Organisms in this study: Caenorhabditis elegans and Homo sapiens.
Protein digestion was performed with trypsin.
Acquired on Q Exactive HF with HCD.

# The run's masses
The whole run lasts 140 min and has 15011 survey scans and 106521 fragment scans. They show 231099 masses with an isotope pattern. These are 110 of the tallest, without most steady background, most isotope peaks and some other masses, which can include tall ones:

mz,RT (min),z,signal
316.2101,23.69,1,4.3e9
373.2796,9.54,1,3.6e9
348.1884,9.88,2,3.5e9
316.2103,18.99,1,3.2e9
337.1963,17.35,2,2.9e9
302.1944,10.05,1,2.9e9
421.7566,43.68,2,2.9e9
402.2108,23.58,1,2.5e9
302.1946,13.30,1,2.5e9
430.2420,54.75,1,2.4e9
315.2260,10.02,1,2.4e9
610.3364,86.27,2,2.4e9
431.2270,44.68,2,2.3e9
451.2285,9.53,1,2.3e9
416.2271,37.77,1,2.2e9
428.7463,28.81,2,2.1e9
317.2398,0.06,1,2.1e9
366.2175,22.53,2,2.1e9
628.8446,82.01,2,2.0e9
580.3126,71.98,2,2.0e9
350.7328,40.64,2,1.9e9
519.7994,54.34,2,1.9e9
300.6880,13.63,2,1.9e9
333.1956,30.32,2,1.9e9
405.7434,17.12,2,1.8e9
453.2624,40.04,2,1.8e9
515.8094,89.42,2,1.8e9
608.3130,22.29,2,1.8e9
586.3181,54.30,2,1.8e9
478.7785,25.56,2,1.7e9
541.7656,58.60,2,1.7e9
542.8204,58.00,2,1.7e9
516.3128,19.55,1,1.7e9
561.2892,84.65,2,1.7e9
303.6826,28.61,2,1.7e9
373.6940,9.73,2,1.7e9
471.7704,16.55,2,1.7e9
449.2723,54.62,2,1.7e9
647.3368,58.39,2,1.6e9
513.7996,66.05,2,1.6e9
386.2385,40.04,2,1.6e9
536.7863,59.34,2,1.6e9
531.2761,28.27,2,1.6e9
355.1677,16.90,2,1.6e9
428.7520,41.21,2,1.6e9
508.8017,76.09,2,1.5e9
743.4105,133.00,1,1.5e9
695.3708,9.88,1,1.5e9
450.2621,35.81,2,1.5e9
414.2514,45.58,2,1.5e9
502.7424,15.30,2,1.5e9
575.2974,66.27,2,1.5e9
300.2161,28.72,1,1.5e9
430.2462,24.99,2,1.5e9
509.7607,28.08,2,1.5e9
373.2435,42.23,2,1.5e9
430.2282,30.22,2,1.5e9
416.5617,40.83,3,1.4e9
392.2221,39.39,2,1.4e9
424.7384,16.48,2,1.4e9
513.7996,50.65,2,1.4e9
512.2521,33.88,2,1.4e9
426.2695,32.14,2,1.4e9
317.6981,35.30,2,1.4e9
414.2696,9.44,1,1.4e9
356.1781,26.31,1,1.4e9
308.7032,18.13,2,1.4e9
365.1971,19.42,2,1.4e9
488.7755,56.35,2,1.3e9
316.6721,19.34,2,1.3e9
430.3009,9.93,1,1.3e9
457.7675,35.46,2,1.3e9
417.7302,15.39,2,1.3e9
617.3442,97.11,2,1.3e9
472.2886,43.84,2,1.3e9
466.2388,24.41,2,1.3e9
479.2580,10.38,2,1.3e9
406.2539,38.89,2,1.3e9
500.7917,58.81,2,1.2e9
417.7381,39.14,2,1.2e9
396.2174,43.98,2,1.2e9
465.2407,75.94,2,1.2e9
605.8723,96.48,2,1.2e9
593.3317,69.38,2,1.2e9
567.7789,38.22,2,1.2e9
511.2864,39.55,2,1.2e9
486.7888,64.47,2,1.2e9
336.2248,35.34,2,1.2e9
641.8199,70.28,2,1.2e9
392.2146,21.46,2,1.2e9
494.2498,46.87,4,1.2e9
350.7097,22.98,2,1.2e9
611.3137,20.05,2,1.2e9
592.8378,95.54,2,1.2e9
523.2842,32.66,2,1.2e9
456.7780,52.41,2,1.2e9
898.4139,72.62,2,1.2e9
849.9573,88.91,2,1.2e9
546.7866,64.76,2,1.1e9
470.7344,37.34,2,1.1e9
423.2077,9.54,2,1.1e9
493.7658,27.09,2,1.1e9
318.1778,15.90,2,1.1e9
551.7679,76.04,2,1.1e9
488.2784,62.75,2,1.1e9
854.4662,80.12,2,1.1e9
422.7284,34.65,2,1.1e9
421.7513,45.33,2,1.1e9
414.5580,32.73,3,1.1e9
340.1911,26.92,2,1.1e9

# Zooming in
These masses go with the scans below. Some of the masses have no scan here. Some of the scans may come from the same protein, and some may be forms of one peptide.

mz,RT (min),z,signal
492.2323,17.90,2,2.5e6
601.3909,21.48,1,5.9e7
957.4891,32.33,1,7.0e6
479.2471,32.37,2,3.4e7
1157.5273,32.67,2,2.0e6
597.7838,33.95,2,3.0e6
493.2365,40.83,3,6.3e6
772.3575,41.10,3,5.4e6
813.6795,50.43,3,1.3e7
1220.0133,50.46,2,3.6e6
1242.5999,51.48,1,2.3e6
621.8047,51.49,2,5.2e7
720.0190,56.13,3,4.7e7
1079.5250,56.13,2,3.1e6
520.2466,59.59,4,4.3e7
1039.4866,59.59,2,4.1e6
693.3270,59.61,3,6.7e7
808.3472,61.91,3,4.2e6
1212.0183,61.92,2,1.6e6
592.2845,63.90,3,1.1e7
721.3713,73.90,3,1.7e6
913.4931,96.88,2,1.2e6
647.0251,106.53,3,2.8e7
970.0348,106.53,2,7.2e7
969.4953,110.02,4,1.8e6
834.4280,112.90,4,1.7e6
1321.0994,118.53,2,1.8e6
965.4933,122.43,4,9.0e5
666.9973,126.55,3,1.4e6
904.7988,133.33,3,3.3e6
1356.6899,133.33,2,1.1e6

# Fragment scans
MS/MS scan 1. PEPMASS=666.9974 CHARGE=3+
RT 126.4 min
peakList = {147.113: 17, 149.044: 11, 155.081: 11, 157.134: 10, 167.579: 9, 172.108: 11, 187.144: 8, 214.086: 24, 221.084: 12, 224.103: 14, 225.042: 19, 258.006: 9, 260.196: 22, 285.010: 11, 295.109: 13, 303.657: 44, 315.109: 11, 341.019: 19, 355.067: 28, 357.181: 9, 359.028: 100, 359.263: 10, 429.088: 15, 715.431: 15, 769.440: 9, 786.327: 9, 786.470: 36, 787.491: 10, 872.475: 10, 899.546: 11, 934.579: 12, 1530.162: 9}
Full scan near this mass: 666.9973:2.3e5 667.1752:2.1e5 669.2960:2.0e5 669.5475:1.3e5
Leading candidate: FM(ox)WGTFPGC(cam)LADQLVLK
Chance of being right: 99%
From: Small ribosomal subunit protein uS3m (MRPS24, Q96EL2, Homo sapiens)
Annotation: 147.113: y1 | 260.196: y2 | 295.109: b2 | 315.109: PGC(cam) internal | 359.263: y3 | 715.431: y6 | 769.440: y7-NH3 | 786.327: b6 | 786.470: y7 | 899.546: y8

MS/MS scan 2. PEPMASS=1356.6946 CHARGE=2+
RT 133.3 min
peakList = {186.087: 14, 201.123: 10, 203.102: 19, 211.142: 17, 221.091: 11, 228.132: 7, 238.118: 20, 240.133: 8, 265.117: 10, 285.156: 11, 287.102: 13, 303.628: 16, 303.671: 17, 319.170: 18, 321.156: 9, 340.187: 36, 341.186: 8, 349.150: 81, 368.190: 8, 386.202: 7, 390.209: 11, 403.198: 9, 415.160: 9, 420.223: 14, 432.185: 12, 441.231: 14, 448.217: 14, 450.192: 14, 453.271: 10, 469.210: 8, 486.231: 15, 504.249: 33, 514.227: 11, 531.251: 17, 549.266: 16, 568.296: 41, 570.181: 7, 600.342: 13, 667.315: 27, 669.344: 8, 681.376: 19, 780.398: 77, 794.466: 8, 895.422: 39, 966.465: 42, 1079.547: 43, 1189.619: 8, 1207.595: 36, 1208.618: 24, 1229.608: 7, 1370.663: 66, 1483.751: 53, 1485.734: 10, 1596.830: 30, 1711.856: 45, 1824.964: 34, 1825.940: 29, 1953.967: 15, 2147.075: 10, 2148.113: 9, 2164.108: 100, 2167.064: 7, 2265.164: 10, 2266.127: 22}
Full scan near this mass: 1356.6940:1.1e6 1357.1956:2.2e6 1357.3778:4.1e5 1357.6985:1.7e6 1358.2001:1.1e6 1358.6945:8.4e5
Leading candidate: YGQVTPLEIDILYQLADLYNASGR
Chance of being right: 99%
From: Electrogenic aspartate/glutamate antiporter SLC25A12, mitochondrial (SLC25A12, O75746, Homo sapiens)
Annotation: 186.087: GQ internal | 201.123: VT internal | 211.142: PL internal | 221.091: b2 | 228.132: QV internal | 285.156: GQV internal | 319.170: y3 | 321.156: a3 | 340.187: PLE internal | 349.150: b3 | 386.202: GQVT internal | 390.209: y4 | 420.223: a4 | 441.231: TPLE internal | 448.217: b4 | 453.271: PLEI internal | 504.249: y5 | 531.251: b5-H2O | 549.266: b5 | 568.296: PLEID internal | 667.315: y6 | 681.376: PLEIDI internal | 780.398: y7 | 895.422: y8 | 966.465: y9 | 1079.547: y10 | 1207.595: y11 | 1370.663: y12 | 1483.751: y13 | 1596.830: y14 | 1711.856: y15 | 1824.964: y16 | 1953.967: y17 | 2147.075: y19-NH3 | 2164.108: y19 | 2265.164: y20

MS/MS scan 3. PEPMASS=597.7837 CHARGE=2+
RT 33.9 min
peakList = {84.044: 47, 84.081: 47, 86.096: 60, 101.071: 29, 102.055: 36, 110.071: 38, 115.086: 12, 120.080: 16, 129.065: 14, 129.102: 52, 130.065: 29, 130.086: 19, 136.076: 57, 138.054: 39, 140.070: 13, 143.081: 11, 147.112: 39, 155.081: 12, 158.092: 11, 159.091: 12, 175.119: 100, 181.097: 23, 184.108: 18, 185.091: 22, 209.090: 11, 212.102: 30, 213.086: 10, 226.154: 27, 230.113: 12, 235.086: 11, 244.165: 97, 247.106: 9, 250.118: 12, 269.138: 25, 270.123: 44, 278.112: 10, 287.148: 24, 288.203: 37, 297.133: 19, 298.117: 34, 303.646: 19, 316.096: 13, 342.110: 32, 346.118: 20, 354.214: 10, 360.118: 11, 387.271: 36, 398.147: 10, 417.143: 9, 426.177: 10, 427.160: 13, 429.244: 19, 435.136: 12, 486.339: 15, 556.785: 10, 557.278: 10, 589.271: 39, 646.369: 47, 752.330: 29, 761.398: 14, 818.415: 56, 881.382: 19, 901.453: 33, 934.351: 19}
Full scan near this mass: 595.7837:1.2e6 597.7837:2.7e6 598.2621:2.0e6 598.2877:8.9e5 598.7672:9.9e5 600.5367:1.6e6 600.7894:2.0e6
Leading candidate: QTM(ox)GDC(cam)VVLR
Chance of being right: 99%
From: Transmembrane protein 115 (TMEM115, Q12893, Homo sapiens)
Annotation: 84.044: immonium Q-NH3 | 86.096: immonium L/I | 101.071: a1 | 158.092: y1-NH3 | 175.119: y1 | 212.102: b2-H2O | 213.086: b2-NH3 | 230.113: b2 | 288.203: y2 | 360.118: b3-NH3 | 387.271: y3 | 417.143: b4-NH3 | 486.339: y4 | 589.271: p-NH3^2+ | 646.369: y5 | 761.398: y6 | 818.415: y7 | 901.453: y8-CH4SO

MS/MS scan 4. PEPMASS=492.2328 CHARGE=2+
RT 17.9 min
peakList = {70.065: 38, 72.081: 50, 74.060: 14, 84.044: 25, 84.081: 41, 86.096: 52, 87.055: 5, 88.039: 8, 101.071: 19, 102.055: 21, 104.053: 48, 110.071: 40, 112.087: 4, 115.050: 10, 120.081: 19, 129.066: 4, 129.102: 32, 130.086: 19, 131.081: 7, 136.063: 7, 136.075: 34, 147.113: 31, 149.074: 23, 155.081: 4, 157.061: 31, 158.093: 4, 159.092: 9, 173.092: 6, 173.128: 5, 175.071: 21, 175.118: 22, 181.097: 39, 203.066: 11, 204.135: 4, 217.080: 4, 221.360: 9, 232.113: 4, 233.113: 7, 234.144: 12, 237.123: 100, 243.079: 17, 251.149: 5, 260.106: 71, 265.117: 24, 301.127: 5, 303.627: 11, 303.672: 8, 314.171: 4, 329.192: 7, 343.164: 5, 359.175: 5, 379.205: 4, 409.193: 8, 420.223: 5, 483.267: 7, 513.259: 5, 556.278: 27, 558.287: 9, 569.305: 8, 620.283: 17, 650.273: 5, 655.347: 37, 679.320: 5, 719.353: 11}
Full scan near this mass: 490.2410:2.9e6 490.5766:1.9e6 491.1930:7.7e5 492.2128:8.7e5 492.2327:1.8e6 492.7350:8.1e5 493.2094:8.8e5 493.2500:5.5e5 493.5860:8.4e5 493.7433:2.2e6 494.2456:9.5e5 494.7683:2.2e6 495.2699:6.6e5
Leading candidate: TYVGSM(ox)PGR
Chance of being right: 95%
From: Lon protease homolog 2, peroxisomal (LONP2, Q86WA8, Homo sapiens)
Annotation: 70.065: immonium P | 72.081: immonium V | 74.060: a1 | 104.053: immonium M | 112.087: immonium R-NH3 | 136.075: immonium Y | 158.093: y1-NH3 | 175.118: y1 | 237.123: a2 | 265.117: b2 | 329.192: y3 | 620.283: y6 | 655.347: y7-CH4SO | 719.353: y7

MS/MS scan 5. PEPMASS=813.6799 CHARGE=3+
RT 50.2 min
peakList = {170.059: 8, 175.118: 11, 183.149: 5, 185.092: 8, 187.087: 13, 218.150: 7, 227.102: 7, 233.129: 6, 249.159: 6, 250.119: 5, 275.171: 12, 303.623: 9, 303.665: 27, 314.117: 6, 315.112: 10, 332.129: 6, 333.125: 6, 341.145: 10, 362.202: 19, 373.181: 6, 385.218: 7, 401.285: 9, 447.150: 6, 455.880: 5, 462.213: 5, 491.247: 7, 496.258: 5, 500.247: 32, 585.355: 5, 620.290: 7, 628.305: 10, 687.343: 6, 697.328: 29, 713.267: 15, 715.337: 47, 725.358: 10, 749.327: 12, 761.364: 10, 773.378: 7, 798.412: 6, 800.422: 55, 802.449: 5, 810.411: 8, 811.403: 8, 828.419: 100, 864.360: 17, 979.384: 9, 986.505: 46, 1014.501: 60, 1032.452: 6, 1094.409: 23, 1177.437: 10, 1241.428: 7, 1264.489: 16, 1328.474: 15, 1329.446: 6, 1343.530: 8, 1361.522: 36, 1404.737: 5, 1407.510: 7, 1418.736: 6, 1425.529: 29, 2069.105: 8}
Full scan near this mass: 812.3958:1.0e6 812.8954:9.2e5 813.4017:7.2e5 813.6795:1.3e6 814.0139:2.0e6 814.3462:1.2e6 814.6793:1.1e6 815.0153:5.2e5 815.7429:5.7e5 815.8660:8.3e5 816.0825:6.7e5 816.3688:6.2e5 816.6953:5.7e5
Leading candidate: RVEDQSIWPSM(ox)DDDEEESGAK
Chance of being right: 99%
From: Transmembrane protein 115 (TMEM115, Q12893, Homo sapiens)
Annotation: 185.092: PS internal | 218.150: y2 | 275.171: y3 | 314.117: PSM(ox)-H2O internal | 332.129: PSM(ox) internal | 362.202: y4 | 385.218: b3 | 447.150: PSM(ox)D internal | 491.247: y5 | 500.247: b4 | 620.290: y6 | 628.305: b5 | 687.343: a6 | 697.328: b6-H2O | 713.267: y13^2+ | 715.337: b6 | 749.327: y7 | 800.422: a7 | 810.411: b7-H2O | 811.403: b7-NH3 | 828.419: b7 | 864.360: y8 | 979.384: y9 | 986.505: a8 | 1014.501: b8 | 1094.409: y10 | 1241.428: y11 | 1328.474: y12 | 1361.522: y13-CH4SO | 1407.510: y13-H2O | 1425.529: y13

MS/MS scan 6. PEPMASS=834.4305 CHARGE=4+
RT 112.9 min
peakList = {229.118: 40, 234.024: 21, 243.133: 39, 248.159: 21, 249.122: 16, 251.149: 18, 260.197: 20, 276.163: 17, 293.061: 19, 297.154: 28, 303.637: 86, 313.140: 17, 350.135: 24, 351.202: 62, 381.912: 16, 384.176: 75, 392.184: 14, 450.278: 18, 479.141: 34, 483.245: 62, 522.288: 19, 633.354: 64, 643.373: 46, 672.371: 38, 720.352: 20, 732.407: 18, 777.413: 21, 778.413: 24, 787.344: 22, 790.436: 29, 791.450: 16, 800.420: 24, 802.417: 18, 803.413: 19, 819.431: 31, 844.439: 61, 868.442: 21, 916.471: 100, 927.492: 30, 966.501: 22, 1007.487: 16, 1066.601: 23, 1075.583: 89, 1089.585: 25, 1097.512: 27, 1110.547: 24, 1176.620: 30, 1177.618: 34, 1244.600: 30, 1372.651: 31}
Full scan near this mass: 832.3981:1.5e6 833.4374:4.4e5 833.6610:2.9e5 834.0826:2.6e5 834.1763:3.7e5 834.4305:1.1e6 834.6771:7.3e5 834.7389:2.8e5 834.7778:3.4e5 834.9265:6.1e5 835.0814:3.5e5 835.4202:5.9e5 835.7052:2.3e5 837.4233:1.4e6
Leading candidate: KYQLTNAFGSFDLLDNTDIHLHFPAGAVTK picked at isotope +1
Chance of being right: 90%
From: Lon protease homolog 2, peroxisomal (LONP2, Q86WA8, Homo sapiens)
Annotation: 248.159: y2 | 297.154: PAGA internal | 350.135: SFD internal | 643.373: y7 | 790.436: y8 | 802.417: b7-NH3 | 803.413: b7-NH3 iso1 | 819.431: b7 | 868.442: y16^2+ | 916.471: y17-NH3^2+ | 927.492: y9 | 966.501: b8 | 1110.547: b10 | 1177.618: y11 | 1372.651: b12

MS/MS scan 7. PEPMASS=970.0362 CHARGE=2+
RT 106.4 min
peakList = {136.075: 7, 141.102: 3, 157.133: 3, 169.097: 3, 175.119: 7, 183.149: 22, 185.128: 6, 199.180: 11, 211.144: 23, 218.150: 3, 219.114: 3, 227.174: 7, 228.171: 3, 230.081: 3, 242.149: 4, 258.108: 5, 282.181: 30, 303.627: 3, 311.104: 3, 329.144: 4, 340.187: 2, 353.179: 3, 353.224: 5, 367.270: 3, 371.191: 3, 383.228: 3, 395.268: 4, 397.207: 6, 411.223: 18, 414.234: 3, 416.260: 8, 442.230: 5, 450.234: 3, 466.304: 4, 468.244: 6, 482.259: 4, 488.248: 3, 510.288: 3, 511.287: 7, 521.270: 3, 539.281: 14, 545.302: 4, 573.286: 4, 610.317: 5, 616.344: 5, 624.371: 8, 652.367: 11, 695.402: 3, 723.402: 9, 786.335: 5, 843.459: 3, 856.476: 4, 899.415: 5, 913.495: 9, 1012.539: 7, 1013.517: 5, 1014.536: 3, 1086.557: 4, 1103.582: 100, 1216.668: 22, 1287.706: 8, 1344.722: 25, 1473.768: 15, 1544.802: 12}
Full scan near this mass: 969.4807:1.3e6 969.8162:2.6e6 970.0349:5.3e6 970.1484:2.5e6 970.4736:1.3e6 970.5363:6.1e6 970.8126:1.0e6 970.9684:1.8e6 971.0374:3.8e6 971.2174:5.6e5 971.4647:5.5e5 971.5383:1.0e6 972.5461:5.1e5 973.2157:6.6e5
Leading candidate: IAPLAEGALPYNLAELQR
Chance of being right: 99%
From: Electrogenic aspartate/glutamate antiporter SLC25A12, mitochondrial (SLC25A12, O75746, Homo sapiens)
Annotation: 136.075: immonium Y | 141.102: AP-CO internal | 157.133: a2 | 169.097: AP internal | 175.119: y1 | 183.149: PL-CO internal | 185.128: b2 | 211.144: PL internal | 242.149: LQ internal | 258.108: AEG internal | 282.181: b3 | 329.144: AEGA internal | 353.179: ELQ-H2O internal | 367.270: a4 | 371.191: ELQ internal | 395.268: b4 | 411.223: PLAE internal | 416.260: y3 | 442.230: AELQ internal | 466.304: b5 | 468.244: PLAEG internal | 488.248: LPYN internal | 539.281: PLAEGA internal | 545.302: y4 | 616.344: y5 | 624.371: a7 | 652.367: b7 | 695.402: a8 | 723.402: b8 | 843.459: y7 | 913.495: y17^2+ | 1086.557: y9-NH3 | 1103.582: y9 | 1216.668: y10 | 1287.706: y11 | 1344.722: y12 | 1473.768: y13 | 1544.802: y14

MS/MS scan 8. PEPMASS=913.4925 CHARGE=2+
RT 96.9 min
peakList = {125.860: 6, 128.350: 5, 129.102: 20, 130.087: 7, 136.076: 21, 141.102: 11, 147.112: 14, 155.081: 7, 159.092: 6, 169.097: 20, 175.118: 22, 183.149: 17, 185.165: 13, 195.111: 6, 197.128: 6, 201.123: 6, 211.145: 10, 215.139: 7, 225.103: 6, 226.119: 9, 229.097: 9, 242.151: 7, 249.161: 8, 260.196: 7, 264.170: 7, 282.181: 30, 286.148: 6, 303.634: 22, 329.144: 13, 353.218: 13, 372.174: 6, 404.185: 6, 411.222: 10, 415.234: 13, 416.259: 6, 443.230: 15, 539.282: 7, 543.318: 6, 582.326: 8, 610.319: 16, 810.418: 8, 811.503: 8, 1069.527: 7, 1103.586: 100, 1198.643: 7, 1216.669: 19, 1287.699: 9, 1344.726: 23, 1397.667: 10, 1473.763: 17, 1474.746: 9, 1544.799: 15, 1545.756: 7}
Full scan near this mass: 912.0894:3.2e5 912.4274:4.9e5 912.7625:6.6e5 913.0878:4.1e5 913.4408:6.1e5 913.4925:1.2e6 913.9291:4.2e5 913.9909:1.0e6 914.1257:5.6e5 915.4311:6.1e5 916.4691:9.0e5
Against scan 7, the neutral mass is about 113.09 Da lighter. The peaks in common include that scan's y1, y3, y9, y10, y11, y12, y13 and y14. Shifted by that mass: that scan's b3 to 169.097 (b2 here), b4 to 282.181 (b3 here), b5 to 353.218 (b4 here), b7 to 539.282 (b6 here), b8 to 610.319 (b7 here).
Leading candidate: APLAEGALPYNLAELQR
Chance of being right: 99%
From: Electrogenic aspartate/glutamate antiporter SLC25A12, mitochondrial (SLC25A12, O75746, Homo sapiens)
Annotation: 136.076: immonium Y | 141.102: a2 | 169.097: b2 | 175.118: y1 | 183.149: PL-CO internal | 211.145: PL internal | 242.151: LQ internal | 264.170: b3-H2O | 282.181: b3 | 286.148: y2-NH3 | 329.144: AEGA internal | 353.218: b4 | 411.222: PLAE internal | 416.259: y3 | 539.282: b6 | 582.326: a7 | 610.319: b7 | 1103.586: y9 | 1198.643: y10-H2O | 1216.669: y10 | 1287.699: y11 | 1344.726: y12 | 1473.763: y13 | 1544.799: y14

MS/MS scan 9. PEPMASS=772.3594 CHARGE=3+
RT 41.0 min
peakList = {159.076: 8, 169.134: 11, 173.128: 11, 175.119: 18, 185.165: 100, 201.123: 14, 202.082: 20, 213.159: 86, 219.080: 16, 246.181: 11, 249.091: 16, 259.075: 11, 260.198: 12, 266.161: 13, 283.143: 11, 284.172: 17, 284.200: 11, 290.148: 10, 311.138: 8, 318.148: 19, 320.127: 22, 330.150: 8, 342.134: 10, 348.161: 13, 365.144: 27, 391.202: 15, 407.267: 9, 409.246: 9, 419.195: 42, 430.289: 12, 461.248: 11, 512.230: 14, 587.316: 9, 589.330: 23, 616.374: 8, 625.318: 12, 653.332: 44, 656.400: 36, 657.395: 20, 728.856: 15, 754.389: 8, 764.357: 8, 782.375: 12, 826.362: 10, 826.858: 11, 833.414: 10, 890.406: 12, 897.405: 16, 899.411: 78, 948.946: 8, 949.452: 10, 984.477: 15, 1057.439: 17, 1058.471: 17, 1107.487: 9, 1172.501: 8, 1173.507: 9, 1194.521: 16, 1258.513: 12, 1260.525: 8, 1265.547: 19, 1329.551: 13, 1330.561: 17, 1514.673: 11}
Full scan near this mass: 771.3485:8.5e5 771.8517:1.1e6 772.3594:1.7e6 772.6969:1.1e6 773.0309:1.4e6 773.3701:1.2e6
Leading candidate: VTM(ox)AVPEDLREAC(cam)SNENVHK
Chance of being right: 90%
From: RNA-binding protein FXR2 (FXR2, P51116, Homo sapiens)
Annotation: 173.128: a2 | 201.123: b2 | 266.161: y2-H2O | 284.172: y2 | 318.148: M(ox)AV internal | 320.127: TM(ox)A internal | 330.150: b3-H2O | 348.161: b3 | 391.202: a4 | 419.195: b4 | 728.856: y12^2+ | 890.406: y15-H2O^2+ | 899.411: y15^2+ | 948.946: y16^2+ | 949.452: y16^2+ iso1 | 984.477: y17^2+ | 1058.471: y9

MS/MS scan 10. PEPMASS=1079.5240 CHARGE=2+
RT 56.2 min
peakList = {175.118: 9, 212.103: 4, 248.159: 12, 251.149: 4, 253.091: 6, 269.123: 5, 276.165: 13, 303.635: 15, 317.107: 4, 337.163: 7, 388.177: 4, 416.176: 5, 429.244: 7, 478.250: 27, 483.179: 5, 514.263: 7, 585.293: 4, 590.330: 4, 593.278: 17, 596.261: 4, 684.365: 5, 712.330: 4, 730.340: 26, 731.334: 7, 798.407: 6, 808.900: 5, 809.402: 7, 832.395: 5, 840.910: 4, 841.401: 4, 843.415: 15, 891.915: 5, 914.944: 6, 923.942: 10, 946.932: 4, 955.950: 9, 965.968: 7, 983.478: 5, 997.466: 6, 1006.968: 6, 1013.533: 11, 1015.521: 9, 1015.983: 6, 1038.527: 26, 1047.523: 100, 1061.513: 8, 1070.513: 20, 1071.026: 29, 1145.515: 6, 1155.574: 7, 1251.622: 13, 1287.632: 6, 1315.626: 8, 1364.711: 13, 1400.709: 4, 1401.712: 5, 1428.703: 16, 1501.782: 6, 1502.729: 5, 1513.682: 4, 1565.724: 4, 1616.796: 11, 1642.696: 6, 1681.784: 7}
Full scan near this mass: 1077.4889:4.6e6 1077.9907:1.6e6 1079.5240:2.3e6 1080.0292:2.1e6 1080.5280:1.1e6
Leading candidate: ERVEAVNM(ox)AEGIIHDTETK
Chance of being right: 99%
From: Stress-70 protein, mitochondrial (HSPA9, P38646, Homo sapiens)
Annotation: 248.159: y2 | 269.123: b2-NH3 | 478.250: y4 | 483.179: HDTE internal | 514.263: b4 | 585.293: b5 | 593.278: y5 | 684.365: b6 | 712.330: y6-H2O | 730.340: y6 | 798.407: b7 | 832.395: b15-NH3^2+ | 840.910: b15^2+ | 843.415: y7 | 946.932: b17-H2O^2+ | 955.950: b17^2+ | 997.466: b18-H2O^2+ | 1013.533: y9 | 1047.523: p-CH4SO^2+ | 1070.513: p-H2O^2+ | 1071.026: p-NH3^2+ | 1145.515: b10 | 1251.622: b12-CH4SO | 1287.632: a12 | 1315.626: b12 | 1364.711: b13-CH4SO | 1400.709: a13 | 1401.712: a13 iso1 | 1428.703: b13 | 1616.796: b15-CH4SO

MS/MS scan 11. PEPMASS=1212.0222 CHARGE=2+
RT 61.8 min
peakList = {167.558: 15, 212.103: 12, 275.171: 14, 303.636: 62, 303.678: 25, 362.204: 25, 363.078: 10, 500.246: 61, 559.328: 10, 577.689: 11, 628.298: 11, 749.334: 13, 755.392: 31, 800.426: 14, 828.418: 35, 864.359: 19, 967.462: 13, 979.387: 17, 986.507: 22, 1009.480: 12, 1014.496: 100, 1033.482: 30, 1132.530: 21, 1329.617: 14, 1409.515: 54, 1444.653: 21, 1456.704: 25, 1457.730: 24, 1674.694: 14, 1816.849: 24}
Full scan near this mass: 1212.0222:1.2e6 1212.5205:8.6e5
Relative to scan 5, this peptide measures about 15.99 Da lighter. Shared peaks include that scan's b5, b7, b8, y3, y4, y7, y8 and y9. Shifted by that mass: that scan's y13 to 1409.515.
Leading candidate: RVEDQSIWPSMDDDEEESGAK
Chance of being right: 99%
From: Transmembrane protein 115 (TMEM115, Q12893, Homo sapiens)
Annotation: 275.171: y3 | 362.204: y4 | 500.246: b4 | 628.298: b5 | 749.334: y7 | 800.426: a7 | 828.418: b7 | 864.359: y8 | 979.387: y9 | 986.507: a8 | 1014.496: b8 | 1329.617: b11 | 1409.515: y13 | 1444.653: b12 | 1674.694: b14

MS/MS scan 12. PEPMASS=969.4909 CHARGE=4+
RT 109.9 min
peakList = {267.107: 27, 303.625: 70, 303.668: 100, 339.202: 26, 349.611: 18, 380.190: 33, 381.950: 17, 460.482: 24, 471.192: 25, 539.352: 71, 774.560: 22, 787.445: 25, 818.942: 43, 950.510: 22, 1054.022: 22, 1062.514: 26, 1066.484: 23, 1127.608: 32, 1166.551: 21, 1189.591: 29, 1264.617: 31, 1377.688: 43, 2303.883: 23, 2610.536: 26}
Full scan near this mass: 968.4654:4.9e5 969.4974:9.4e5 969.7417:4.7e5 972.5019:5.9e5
Leading candidate: EHILEDEKPESISDTTDLALPPEM(ox)PILIDFHALK picked at isotope +2
Chance of being right: 60%
From: Lon protease homolog 2, peroxisomal (LONP2, Q86WA8, Homo sapiens), if the peptide is right
Annotation: 267.107: b2 | 380.190: b3 | 818.942: y14^2+ | 1062.514: b19^2+

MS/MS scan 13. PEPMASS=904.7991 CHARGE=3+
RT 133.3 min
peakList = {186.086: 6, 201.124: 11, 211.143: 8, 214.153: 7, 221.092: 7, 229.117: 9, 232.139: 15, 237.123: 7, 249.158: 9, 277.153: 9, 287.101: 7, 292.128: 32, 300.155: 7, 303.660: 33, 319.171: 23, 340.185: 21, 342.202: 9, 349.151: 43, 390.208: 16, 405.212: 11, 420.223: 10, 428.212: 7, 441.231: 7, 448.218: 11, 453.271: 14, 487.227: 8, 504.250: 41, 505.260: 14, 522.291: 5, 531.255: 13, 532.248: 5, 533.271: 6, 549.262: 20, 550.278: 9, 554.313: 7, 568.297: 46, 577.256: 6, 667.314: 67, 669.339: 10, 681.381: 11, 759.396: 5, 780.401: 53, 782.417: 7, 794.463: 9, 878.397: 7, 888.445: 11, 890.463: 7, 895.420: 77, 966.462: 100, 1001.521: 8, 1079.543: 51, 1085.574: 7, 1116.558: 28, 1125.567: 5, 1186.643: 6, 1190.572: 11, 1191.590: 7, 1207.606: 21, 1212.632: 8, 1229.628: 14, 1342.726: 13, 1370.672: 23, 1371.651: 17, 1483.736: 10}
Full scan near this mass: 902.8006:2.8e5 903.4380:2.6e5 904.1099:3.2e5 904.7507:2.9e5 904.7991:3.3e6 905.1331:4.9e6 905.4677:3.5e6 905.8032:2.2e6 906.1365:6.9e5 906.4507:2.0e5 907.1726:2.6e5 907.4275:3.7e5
The same neutral mass as scan 2, in a different charge state and at about the same time. The peaks in common include that scan's y6, y7, y8, y9, y10, y11, y12 and y13.
Leading candidate: YGQVTPLEIDILYQLADLYNASGR
Chance of being right: 99%
From: Electrogenic aspartate/glutamate antiporter SLC25A12, mitochondrial (SLC25A12, O75746, Homo sapiens)
Annotation: 186.086: GQ internal | 201.124: VT internal | 211.143: PL internal | 221.092: b2 | 229.117: ID internal | 232.139: y2 | 249.158: LY-CO internal | 277.153: LY internal | 292.128: YQ internal | 300.155: LAD internal | 319.171: y3 | 340.185: PLE internal | 342.202: IDI internal | 349.151: b3 | 390.208: y4 | 405.212: LYQ internal | 420.223: a4 | 428.212: QLAD internal | 441.231: TPLE internal | 448.218: b4 | 453.271: PLEI internal | 487.227: y5-NH3 | 504.250: y5 | 505.260: DILY internal | 531.255: b5-H2O | 532.248: b5-NH3 | 549.262: b5 | 568.297: PLEID internal | 667.314: y6 | 681.381: PLEIDI internal | 759.396: b7 | 780.401: y7 | 878.397: y8-NH3 | 888.445: b8 | 895.420: y8 | 966.462: y9 | 1001.521: b9 | 1079.543: y10 | 1116.558: b10 | 1190.572: y11-NH3 | 1207.606: y11 | 1212.632: b11-NH3 | 1229.628: b11 | 1342.726: b12 | 1370.672: y12 | 1483.736: y13

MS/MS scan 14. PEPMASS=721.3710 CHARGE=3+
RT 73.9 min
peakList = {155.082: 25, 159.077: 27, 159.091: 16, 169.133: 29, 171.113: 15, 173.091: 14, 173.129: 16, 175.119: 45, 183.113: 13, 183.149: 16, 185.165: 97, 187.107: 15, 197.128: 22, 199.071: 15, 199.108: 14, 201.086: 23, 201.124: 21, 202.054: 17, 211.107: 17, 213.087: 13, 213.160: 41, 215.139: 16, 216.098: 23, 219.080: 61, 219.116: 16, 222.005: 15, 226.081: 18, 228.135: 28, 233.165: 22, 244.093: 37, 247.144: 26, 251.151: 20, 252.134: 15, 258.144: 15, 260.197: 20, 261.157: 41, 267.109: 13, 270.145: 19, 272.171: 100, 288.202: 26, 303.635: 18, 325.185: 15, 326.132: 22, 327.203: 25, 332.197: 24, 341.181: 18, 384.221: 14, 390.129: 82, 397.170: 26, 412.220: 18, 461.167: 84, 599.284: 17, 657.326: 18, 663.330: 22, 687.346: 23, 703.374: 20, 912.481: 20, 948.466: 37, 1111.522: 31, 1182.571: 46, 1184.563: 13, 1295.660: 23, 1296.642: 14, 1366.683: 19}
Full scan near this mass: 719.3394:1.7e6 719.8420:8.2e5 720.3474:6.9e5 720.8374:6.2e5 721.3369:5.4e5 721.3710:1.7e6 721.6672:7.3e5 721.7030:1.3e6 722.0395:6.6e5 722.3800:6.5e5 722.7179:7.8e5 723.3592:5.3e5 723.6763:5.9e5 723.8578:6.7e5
Leading candidate: VINEPTAAALAYGLDK(cam)SEDK
Chance of being right: 25%
Runners-up: VINEPTAAALAYGLDKSEDK(cam) (confidence 15%)
From: Stress-70 protein, mitochondrial (HSPA9, P38646, Homo sapiens), if the peptide is right
Annotation (best match): 185.165: a2 | 213.160: b2 | 252.134: PTA-H2O internal | 270.145: PTA internal | 327.203: b3 | 341.181: PTAA internal | 412.220: PTAAA internal | 663.330: y5 | 948.466: y8 | 1111.522: y9 | 1182.571: y10 | 1295.660: y11 | 1366.683: y12

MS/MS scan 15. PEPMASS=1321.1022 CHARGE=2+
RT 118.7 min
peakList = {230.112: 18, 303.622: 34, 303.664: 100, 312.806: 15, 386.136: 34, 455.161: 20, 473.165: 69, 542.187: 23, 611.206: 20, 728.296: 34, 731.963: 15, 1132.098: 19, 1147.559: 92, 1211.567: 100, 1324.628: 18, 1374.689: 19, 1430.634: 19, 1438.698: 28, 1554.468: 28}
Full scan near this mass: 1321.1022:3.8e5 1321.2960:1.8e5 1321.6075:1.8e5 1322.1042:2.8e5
Leading candidate: C(pyrocam)ELSSSVQTDINLPYLTM(ox)DSSGPK
Chance of being right: 40%
From: Stress-70 protein, mitochondrial (HSPA9, P38646, Homo sapiens), if the peptide is right
Annotation: 230.112: QT internal | 386.136: b3 | 455.161: b4-H2O | 473.165: b4 | 542.187: b5-H2O | 728.296: b7-H2O | 1147.559: y11-CH4SO | 1211.567: y11 | 1324.628: y12 | 1374.689: y13-CH4SO | 1430.634: b13 | 1438.698: y13

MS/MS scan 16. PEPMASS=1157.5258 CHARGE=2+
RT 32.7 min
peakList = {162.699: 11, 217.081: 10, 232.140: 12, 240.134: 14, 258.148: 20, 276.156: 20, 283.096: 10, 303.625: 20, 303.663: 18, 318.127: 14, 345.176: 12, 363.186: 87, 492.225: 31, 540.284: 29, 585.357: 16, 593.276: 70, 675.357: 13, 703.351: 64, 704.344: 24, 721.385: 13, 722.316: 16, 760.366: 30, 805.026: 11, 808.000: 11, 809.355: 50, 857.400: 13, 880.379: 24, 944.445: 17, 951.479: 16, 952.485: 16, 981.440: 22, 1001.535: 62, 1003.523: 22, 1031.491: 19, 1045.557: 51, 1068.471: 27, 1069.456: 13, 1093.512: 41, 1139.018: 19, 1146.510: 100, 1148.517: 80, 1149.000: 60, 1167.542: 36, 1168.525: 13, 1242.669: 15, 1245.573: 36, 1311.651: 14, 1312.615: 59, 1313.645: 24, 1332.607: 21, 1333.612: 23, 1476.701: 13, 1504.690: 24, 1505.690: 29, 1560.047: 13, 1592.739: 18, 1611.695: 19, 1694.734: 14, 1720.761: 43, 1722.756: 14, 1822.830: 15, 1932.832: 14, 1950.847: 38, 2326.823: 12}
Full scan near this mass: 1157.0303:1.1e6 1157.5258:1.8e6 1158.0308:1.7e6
Leading candidate: RTGGPAYGPSSDVSTASETESEK picked at isotope +1
Chance of being right: 99%
From: RNA-binding protein FXR2 (FXR2, P51116, Homo sapiens)
Annotation: 217.081: SE internal | 258.148: y2-H2O | 276.156: y2 | 318.127: SET internal | 345.176: y3-H2O | 363.186: y3 | 492.225: y4 | 540.284: b6 | 593.276: y5 | 675.357: a7 | 703.351: b7 | 722.316: y6 | 760.366: b8 | 809.355: y7 | 880.379: y8 | 944.445: b10 | 981.440: y9 | 1031.491: b11 | 1068.471: y10 | 1146.510: b12 | 1148.517: p-NH3^2+ | 1167.542: y11 | 1245.573: b13 | 1332.607: b14 | 1333.612: b14 iso1 | 1476.701: a16 | 1504.690: b16 | 1505.690: b16 iso1 | 1720.761: b18 | 1932.832: b20-H2O | 1950.847: b20

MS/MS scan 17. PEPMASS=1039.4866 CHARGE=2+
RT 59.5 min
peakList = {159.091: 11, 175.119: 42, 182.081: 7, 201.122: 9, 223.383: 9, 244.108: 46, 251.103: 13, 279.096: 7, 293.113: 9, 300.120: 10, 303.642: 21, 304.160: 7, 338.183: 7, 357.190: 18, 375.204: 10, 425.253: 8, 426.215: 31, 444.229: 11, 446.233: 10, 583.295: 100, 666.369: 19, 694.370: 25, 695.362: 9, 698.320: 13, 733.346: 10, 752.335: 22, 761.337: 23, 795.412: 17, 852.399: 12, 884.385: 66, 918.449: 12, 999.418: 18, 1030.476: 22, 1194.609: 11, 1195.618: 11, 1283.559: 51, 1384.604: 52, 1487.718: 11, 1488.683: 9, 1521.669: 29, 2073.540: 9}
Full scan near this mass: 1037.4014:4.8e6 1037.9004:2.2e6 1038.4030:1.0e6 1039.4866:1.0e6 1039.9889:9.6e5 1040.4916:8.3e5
Leading candidate: GWLSLHTGNLDGEDHAAER
Chance of being right: 99%
From: Small ribosomal subunit protein uS3m (MRPS24, Q96EL2, Homo sapiens)
Annotation: 159.091: immonium W | 175.119: y1 | 201.122: LS internal | 244.108: b2 | 304.160: y2 | 338.183: SLH internal | 357.190: b3 | 375.204: y3 | 426.215: b4-H2O | 444.229: b4 | 446.233: y4 | 583.295: y5 | 666.369: a6 | 694.370: b6 | 698.320: y6 | 752.335: y14-H2O^2+ | 761.337: y14^2+ | 795.412: b7 | 852.399: b16^2+ | 884.385: y8 | 999.418: y9 | 1030.476: p-H2O^2+ | 1194.609: b11 | 1195.618: b11 iso1 | 1283.559: y12 | 1384.604: y13 | 1521.669: y14

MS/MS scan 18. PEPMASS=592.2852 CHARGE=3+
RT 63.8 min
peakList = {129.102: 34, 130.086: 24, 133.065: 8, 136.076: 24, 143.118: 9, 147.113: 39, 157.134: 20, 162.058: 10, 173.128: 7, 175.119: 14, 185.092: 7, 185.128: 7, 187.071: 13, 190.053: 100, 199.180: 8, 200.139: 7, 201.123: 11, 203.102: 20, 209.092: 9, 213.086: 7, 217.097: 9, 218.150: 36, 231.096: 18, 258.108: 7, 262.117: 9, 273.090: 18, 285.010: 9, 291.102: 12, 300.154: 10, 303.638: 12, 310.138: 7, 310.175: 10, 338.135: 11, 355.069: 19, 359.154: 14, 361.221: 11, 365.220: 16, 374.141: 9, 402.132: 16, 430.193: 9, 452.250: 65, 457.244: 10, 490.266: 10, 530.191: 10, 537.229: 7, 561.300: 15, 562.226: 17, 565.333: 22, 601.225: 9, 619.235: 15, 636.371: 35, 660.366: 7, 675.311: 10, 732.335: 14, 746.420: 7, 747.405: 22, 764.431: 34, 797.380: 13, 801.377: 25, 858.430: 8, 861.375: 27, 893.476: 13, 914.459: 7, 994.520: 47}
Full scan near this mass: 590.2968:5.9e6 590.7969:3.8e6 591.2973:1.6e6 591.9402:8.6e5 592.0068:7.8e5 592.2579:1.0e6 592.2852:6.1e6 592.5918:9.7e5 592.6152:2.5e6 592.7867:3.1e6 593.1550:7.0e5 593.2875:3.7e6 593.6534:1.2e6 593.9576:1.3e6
Leading candidate: M(ox)REELGELSEQFYK
Chance of being right: 90%
From: Lon protease homolog 2, peroxisomal (LONP2, Q86WA8, Homo sapiens)
Annotation: 129.102: y1-H2O | 130.086: y1-NH3 | 136.076: immonium Y | 147.113: y1 | 217.097: b3^2+ | 310.175: y2 | 457.244: y3 | 562.226: b4 | 675.311: b5 | 732.335: b6 | 797.380: b7-CH4SO | 801.377: y6 | 861.375: b7 | 914.459: y7

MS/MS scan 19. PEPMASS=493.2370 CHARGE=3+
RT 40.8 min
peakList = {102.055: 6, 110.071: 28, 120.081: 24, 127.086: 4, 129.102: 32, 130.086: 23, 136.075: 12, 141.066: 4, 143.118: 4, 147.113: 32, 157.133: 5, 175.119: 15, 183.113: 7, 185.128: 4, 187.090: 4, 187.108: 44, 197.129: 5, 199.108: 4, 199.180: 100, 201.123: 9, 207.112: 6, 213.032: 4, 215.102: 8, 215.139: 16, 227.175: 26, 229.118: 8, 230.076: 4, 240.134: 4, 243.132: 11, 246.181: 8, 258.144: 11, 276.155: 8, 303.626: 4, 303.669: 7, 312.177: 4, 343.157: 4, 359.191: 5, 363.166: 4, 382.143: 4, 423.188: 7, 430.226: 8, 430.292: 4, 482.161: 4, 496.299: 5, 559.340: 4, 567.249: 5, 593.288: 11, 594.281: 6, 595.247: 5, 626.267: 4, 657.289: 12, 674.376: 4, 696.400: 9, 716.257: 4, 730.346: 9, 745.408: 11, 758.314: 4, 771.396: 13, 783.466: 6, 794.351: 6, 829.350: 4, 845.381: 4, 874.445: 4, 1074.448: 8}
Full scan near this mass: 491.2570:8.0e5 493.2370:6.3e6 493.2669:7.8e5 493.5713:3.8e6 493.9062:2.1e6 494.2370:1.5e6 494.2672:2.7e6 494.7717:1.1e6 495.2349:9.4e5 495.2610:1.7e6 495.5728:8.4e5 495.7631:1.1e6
Leading candidate: ILLDNDHYAM(ox)EK
Chance of being right: 99%
From: Lon protease homolog 2, peroxisomal (LONP2, Q86WA8, Homo sapiens)
Annotation: 102.055: immonium E | 110.071: immonium H | 129.102: y1-H2O | 130.086: y1-NH3 | 136.075: immonium Y | 147.113: y1 | 199.180: a2 | 227.175: b2 | 258.144: y2-H2O | 276.155: y2 | 359.191: y3-CH4SO | 382.143: YAM(ox) internal | 423.188: y3 | 430.226: y4-CH4SO | 482.161: DNDH internal | 593.288: y5-CH4SO | 626.267: y10^2+ | 657.289: y5 | 730.346: y6-CH4SO | 794.351: y6 | 845.381: y7-CH4SO | 1074.448: y9-CH4SO

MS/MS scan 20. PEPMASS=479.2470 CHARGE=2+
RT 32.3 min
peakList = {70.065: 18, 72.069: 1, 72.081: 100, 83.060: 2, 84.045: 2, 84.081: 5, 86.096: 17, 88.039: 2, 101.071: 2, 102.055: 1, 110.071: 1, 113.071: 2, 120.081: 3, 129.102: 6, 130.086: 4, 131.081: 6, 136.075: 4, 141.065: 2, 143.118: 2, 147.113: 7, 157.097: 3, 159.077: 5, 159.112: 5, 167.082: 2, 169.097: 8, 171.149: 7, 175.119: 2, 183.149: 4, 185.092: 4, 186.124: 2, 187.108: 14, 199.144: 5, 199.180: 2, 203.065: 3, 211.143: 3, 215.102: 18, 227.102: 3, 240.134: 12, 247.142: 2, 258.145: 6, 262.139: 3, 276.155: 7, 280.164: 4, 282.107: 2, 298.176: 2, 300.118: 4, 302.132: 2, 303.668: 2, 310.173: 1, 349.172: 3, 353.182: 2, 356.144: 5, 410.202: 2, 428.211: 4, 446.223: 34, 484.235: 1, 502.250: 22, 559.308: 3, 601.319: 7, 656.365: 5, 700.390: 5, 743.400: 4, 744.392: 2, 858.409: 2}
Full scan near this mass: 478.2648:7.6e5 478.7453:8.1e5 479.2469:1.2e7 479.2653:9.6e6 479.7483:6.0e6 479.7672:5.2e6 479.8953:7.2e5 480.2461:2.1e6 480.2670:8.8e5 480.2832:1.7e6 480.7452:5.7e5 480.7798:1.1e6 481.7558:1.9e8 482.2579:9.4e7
Leading candidate: VDSPLPSDK
Chance of being right: 99%
From: Transmembrane protein 115 (TMEM115, Q12893, Homo sapiens)
Annotation: 70.065: immonium P | 72.081: immonium V | 84.081: immonium K-NH3 | 86.096: immonium L/I | 88.039: immonium D | 129.102: y1-H2O | 130.086: y1-NH3 | 147.113: y1 | 157.097: SP-CO internal | 167.082: SP-H2O internal | 183.149: PL-CO internal | 185.092: SP internal | 187.108: a2 | 203.065: DS internal | 211.143: PL internal | 215.102: b2 | 262.139: y2 | 280.164: SPL-H2O internal | 282.107: DSP-H2O internal | 298.176: SPL internal | 300.118: DSP internal | 302.132: b3 | 349.172: y3 | 428.211: y4-H2O | 446.223: y4 | 559.308: y5 | 656.365: y6 | 743.400: y7 | 858.409: y8

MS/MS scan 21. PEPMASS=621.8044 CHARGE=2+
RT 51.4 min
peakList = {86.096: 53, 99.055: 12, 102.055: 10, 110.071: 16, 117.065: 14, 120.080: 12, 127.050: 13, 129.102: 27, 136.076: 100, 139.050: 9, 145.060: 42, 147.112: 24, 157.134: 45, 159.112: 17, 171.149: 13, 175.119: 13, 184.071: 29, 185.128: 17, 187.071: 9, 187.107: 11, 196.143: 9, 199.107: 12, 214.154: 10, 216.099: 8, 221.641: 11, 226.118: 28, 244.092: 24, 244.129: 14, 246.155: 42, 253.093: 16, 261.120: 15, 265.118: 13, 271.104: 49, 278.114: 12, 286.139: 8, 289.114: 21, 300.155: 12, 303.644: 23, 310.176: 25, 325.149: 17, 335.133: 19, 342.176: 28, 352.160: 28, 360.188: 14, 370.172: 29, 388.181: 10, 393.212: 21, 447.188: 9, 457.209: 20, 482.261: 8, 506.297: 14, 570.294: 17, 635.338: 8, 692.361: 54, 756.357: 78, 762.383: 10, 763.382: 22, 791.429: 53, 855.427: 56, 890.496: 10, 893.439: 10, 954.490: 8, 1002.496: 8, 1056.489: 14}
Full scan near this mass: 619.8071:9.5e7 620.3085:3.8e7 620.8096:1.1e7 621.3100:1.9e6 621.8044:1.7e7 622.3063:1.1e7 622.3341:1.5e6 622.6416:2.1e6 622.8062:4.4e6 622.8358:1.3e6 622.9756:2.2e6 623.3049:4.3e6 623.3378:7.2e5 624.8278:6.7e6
Leading candidate: GSGSVVGELM(ox)YK
Chance of being right: 99%
From: Electrogenic aspartate/glutamate antiporter SLC25A12, mitochondrial (SLC25A12, O75746, Homo sapiens)
Annotation: 86.096: immonium L/I | 102.055: immonium E | 117.065: a2 | 127.050: b2-H2O | 129.102: y1-H2O | 136.076: immonium Y | 145.060: b2 | 147.112: y1 | 159.112: SV-CO internal | 184.071: b3-H2O | 187.071: GE internal | 187.107: SV internal | 226.118: GSV-H2O internal | 244.129: GSV internal | 261.120: a4 | 271.104: b4-H2O | 286.139: VGE internal | 289.114: b4 | 300.155: GEL internal | 310.176: y2 | 360.188: a5 | 370.172: b5-H2O | 388.181: b5 | 393.212: y3-CH4SO | 447.188: GELM(ox) internal | 457.209: y3 | 506.297: y4-CH4SO | 570.294: y4 | 635.338: y5-CH4SO | 692.361: y6-CH4SO | 756.357: y6 | 791.429: y7-CH4SO | 855.427: y7 | 890.496: y8-CH4SO | 954.490: y8

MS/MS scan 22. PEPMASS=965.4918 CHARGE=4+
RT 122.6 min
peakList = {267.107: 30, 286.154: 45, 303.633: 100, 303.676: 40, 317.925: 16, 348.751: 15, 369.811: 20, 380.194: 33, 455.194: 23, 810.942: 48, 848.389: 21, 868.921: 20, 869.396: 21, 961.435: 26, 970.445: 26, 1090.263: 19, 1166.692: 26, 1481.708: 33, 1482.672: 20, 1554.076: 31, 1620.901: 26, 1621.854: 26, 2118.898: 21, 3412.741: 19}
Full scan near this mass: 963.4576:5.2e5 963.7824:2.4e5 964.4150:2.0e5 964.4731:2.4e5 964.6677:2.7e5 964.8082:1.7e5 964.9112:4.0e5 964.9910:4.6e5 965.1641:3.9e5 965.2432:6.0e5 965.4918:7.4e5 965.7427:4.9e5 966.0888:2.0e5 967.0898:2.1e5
Leading candidate: EHILEDEKPESISDTTDLALPPEMPILIDFHALK picked at isotope +2
Chance of being right: 60%
From: Lon protease homolog 2, peroxisomal (LONP2, Q86WA8, Homo sapiens), if the peptide is right
Annotation: 267.107: b2 | 380.194: b3 | 455.194: PPEM internal | 810.942: y14^2+ | 848.389: b7-H2O | 961.435: b17-H2O^2+ | 970.445: b17^2+ | 1166.692: y10 | 1620.901: y14

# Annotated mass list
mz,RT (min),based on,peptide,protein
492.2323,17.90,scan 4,TYVGSM(ox)PGR,LONP2
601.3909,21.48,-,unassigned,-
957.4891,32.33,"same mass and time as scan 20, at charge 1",VDSPLPSDK,TMEM115
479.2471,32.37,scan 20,VDSPLPSDK,TMEM115
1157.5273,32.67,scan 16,RTGGPAYGPSSDVSTASETESEK picked at isotope +1,FXR2
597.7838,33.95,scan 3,QTM(ox)GDC(cam)VVLR,TMEM115
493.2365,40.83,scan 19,ILLDNDHYAM(ox)EK,LONP2
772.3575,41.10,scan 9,VTM(ox)AVPEDLREAC(cam)SNENVHK,FXR2
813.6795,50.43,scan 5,RVEDQSIWPSM(ox)DDDEEESGAK,TMEM115
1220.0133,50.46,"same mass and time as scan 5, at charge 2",RVEDQSIWPSM(ox)DDDEEESGAK,TMEM115
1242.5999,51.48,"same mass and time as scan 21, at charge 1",GSGSVVGELM(ox)YK,SLC25A12
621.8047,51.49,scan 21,GSGSVVGELM(ox)YK,SLC25A12
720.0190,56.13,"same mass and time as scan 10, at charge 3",ERVEAVNM(ox)AEGIIHDTETK,HSPA9
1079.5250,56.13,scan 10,ERVEAVNM(ox)AEGIIHDTETK,HSPA9
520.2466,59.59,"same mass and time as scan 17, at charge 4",GWLSLHTGNLDGEDHAAER,MRPS24
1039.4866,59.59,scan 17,GWLSLHTGNLDGEDHAAER,MRPS24
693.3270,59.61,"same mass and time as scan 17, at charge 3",GWLSLHTGNLDGEDHAAER,MRPS24
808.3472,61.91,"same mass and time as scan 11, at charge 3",RVEDQSIWPSMDDDEEESGAK,TMEM115
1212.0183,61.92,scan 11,RVEDQSIWPSMDDDEEESGAK,TMEM115
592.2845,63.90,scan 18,M(ox)REELGELSEQFYK,LONP2
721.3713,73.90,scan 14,VINEPTAAALAYGLDK(cam)SEDK (only a guess),"HSPA9, if the peptide is right"
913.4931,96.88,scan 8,APLAEGALPYNLAELQR,SLC25A12
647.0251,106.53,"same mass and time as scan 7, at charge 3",IAPLAEGALPYNLAELQR,SLC25A12
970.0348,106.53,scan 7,IAPLAEGALPYNLAELQR,SLC25A12
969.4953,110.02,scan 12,EHILEDEKPESISDTTDLALPPEM(ox)PILIDFHALK picked at isotope +2 (uncertain),"LONP2, if the peptide is right"
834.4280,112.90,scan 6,KYQLTNAFGSFDLLDNTDIHLHFPAGAVTK picked at isotope +1,LONP2
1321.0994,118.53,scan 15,C(pyrocam)ELSSSVQTDINLPYLTM(ox)DSSGPK (only a guess),"HSPA9, if the peptide is right"
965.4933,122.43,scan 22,EHILEDEKPESISDTTDLALPPEMPILIDFHALK picked at isotope +2 (uncertain),"LONP2, if the peptide is right"
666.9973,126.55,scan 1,FM(ox)WGTFPGC(cam)LADQLVLK,MRPS24
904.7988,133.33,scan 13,YGQVTPLEIDILYQLADLYNASGR,SLC25A12
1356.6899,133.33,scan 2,YGQVTPLEIDILYQLADLYNASGR,SLC25A12

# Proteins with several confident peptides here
- Scans 1 and 17: 2 peptides of Small ribosomal subunit protein uS3m (MRPS24, Q96EL2, Homo sapiens). These scans cover residues 67-85 and 95-111 of its 167 residues.
- Scans 2, 7, 8, 13 and 21: 4 peptides of Electrogenic aspartate/glutamate antiporter SLC25A12, mitochondrial (SLC25A12, O75746, Homo sapiens). These scans cover residues 260-283, 292-309 and 359-370 of its 678 residues.
- Scans 3, 5, 11 and 20: 3 peptides of Transmembrane protein 115 (TMEM115, Q12893, Homo sapiens). These scans cover residues 151-160 and 297-326 of its 351 residues.
- Scans 4, 6, 18 and 19: 4 peptides of Lon protease homolog 2, peroxisomal (LONP2, Q86WA8, Homo sapiens). These scans cover residues 139-152, 337-348, 416-424 and 710-739 of its 852 residues. Scans 12 and 22 may belong here too.
- Scans 9 and 16: 2 peptides of RNA-binding protein FXR2 (FXR2, P51116, Homo sapiens). These scans cover residues 139-158 and 437-459 of its 673 residues.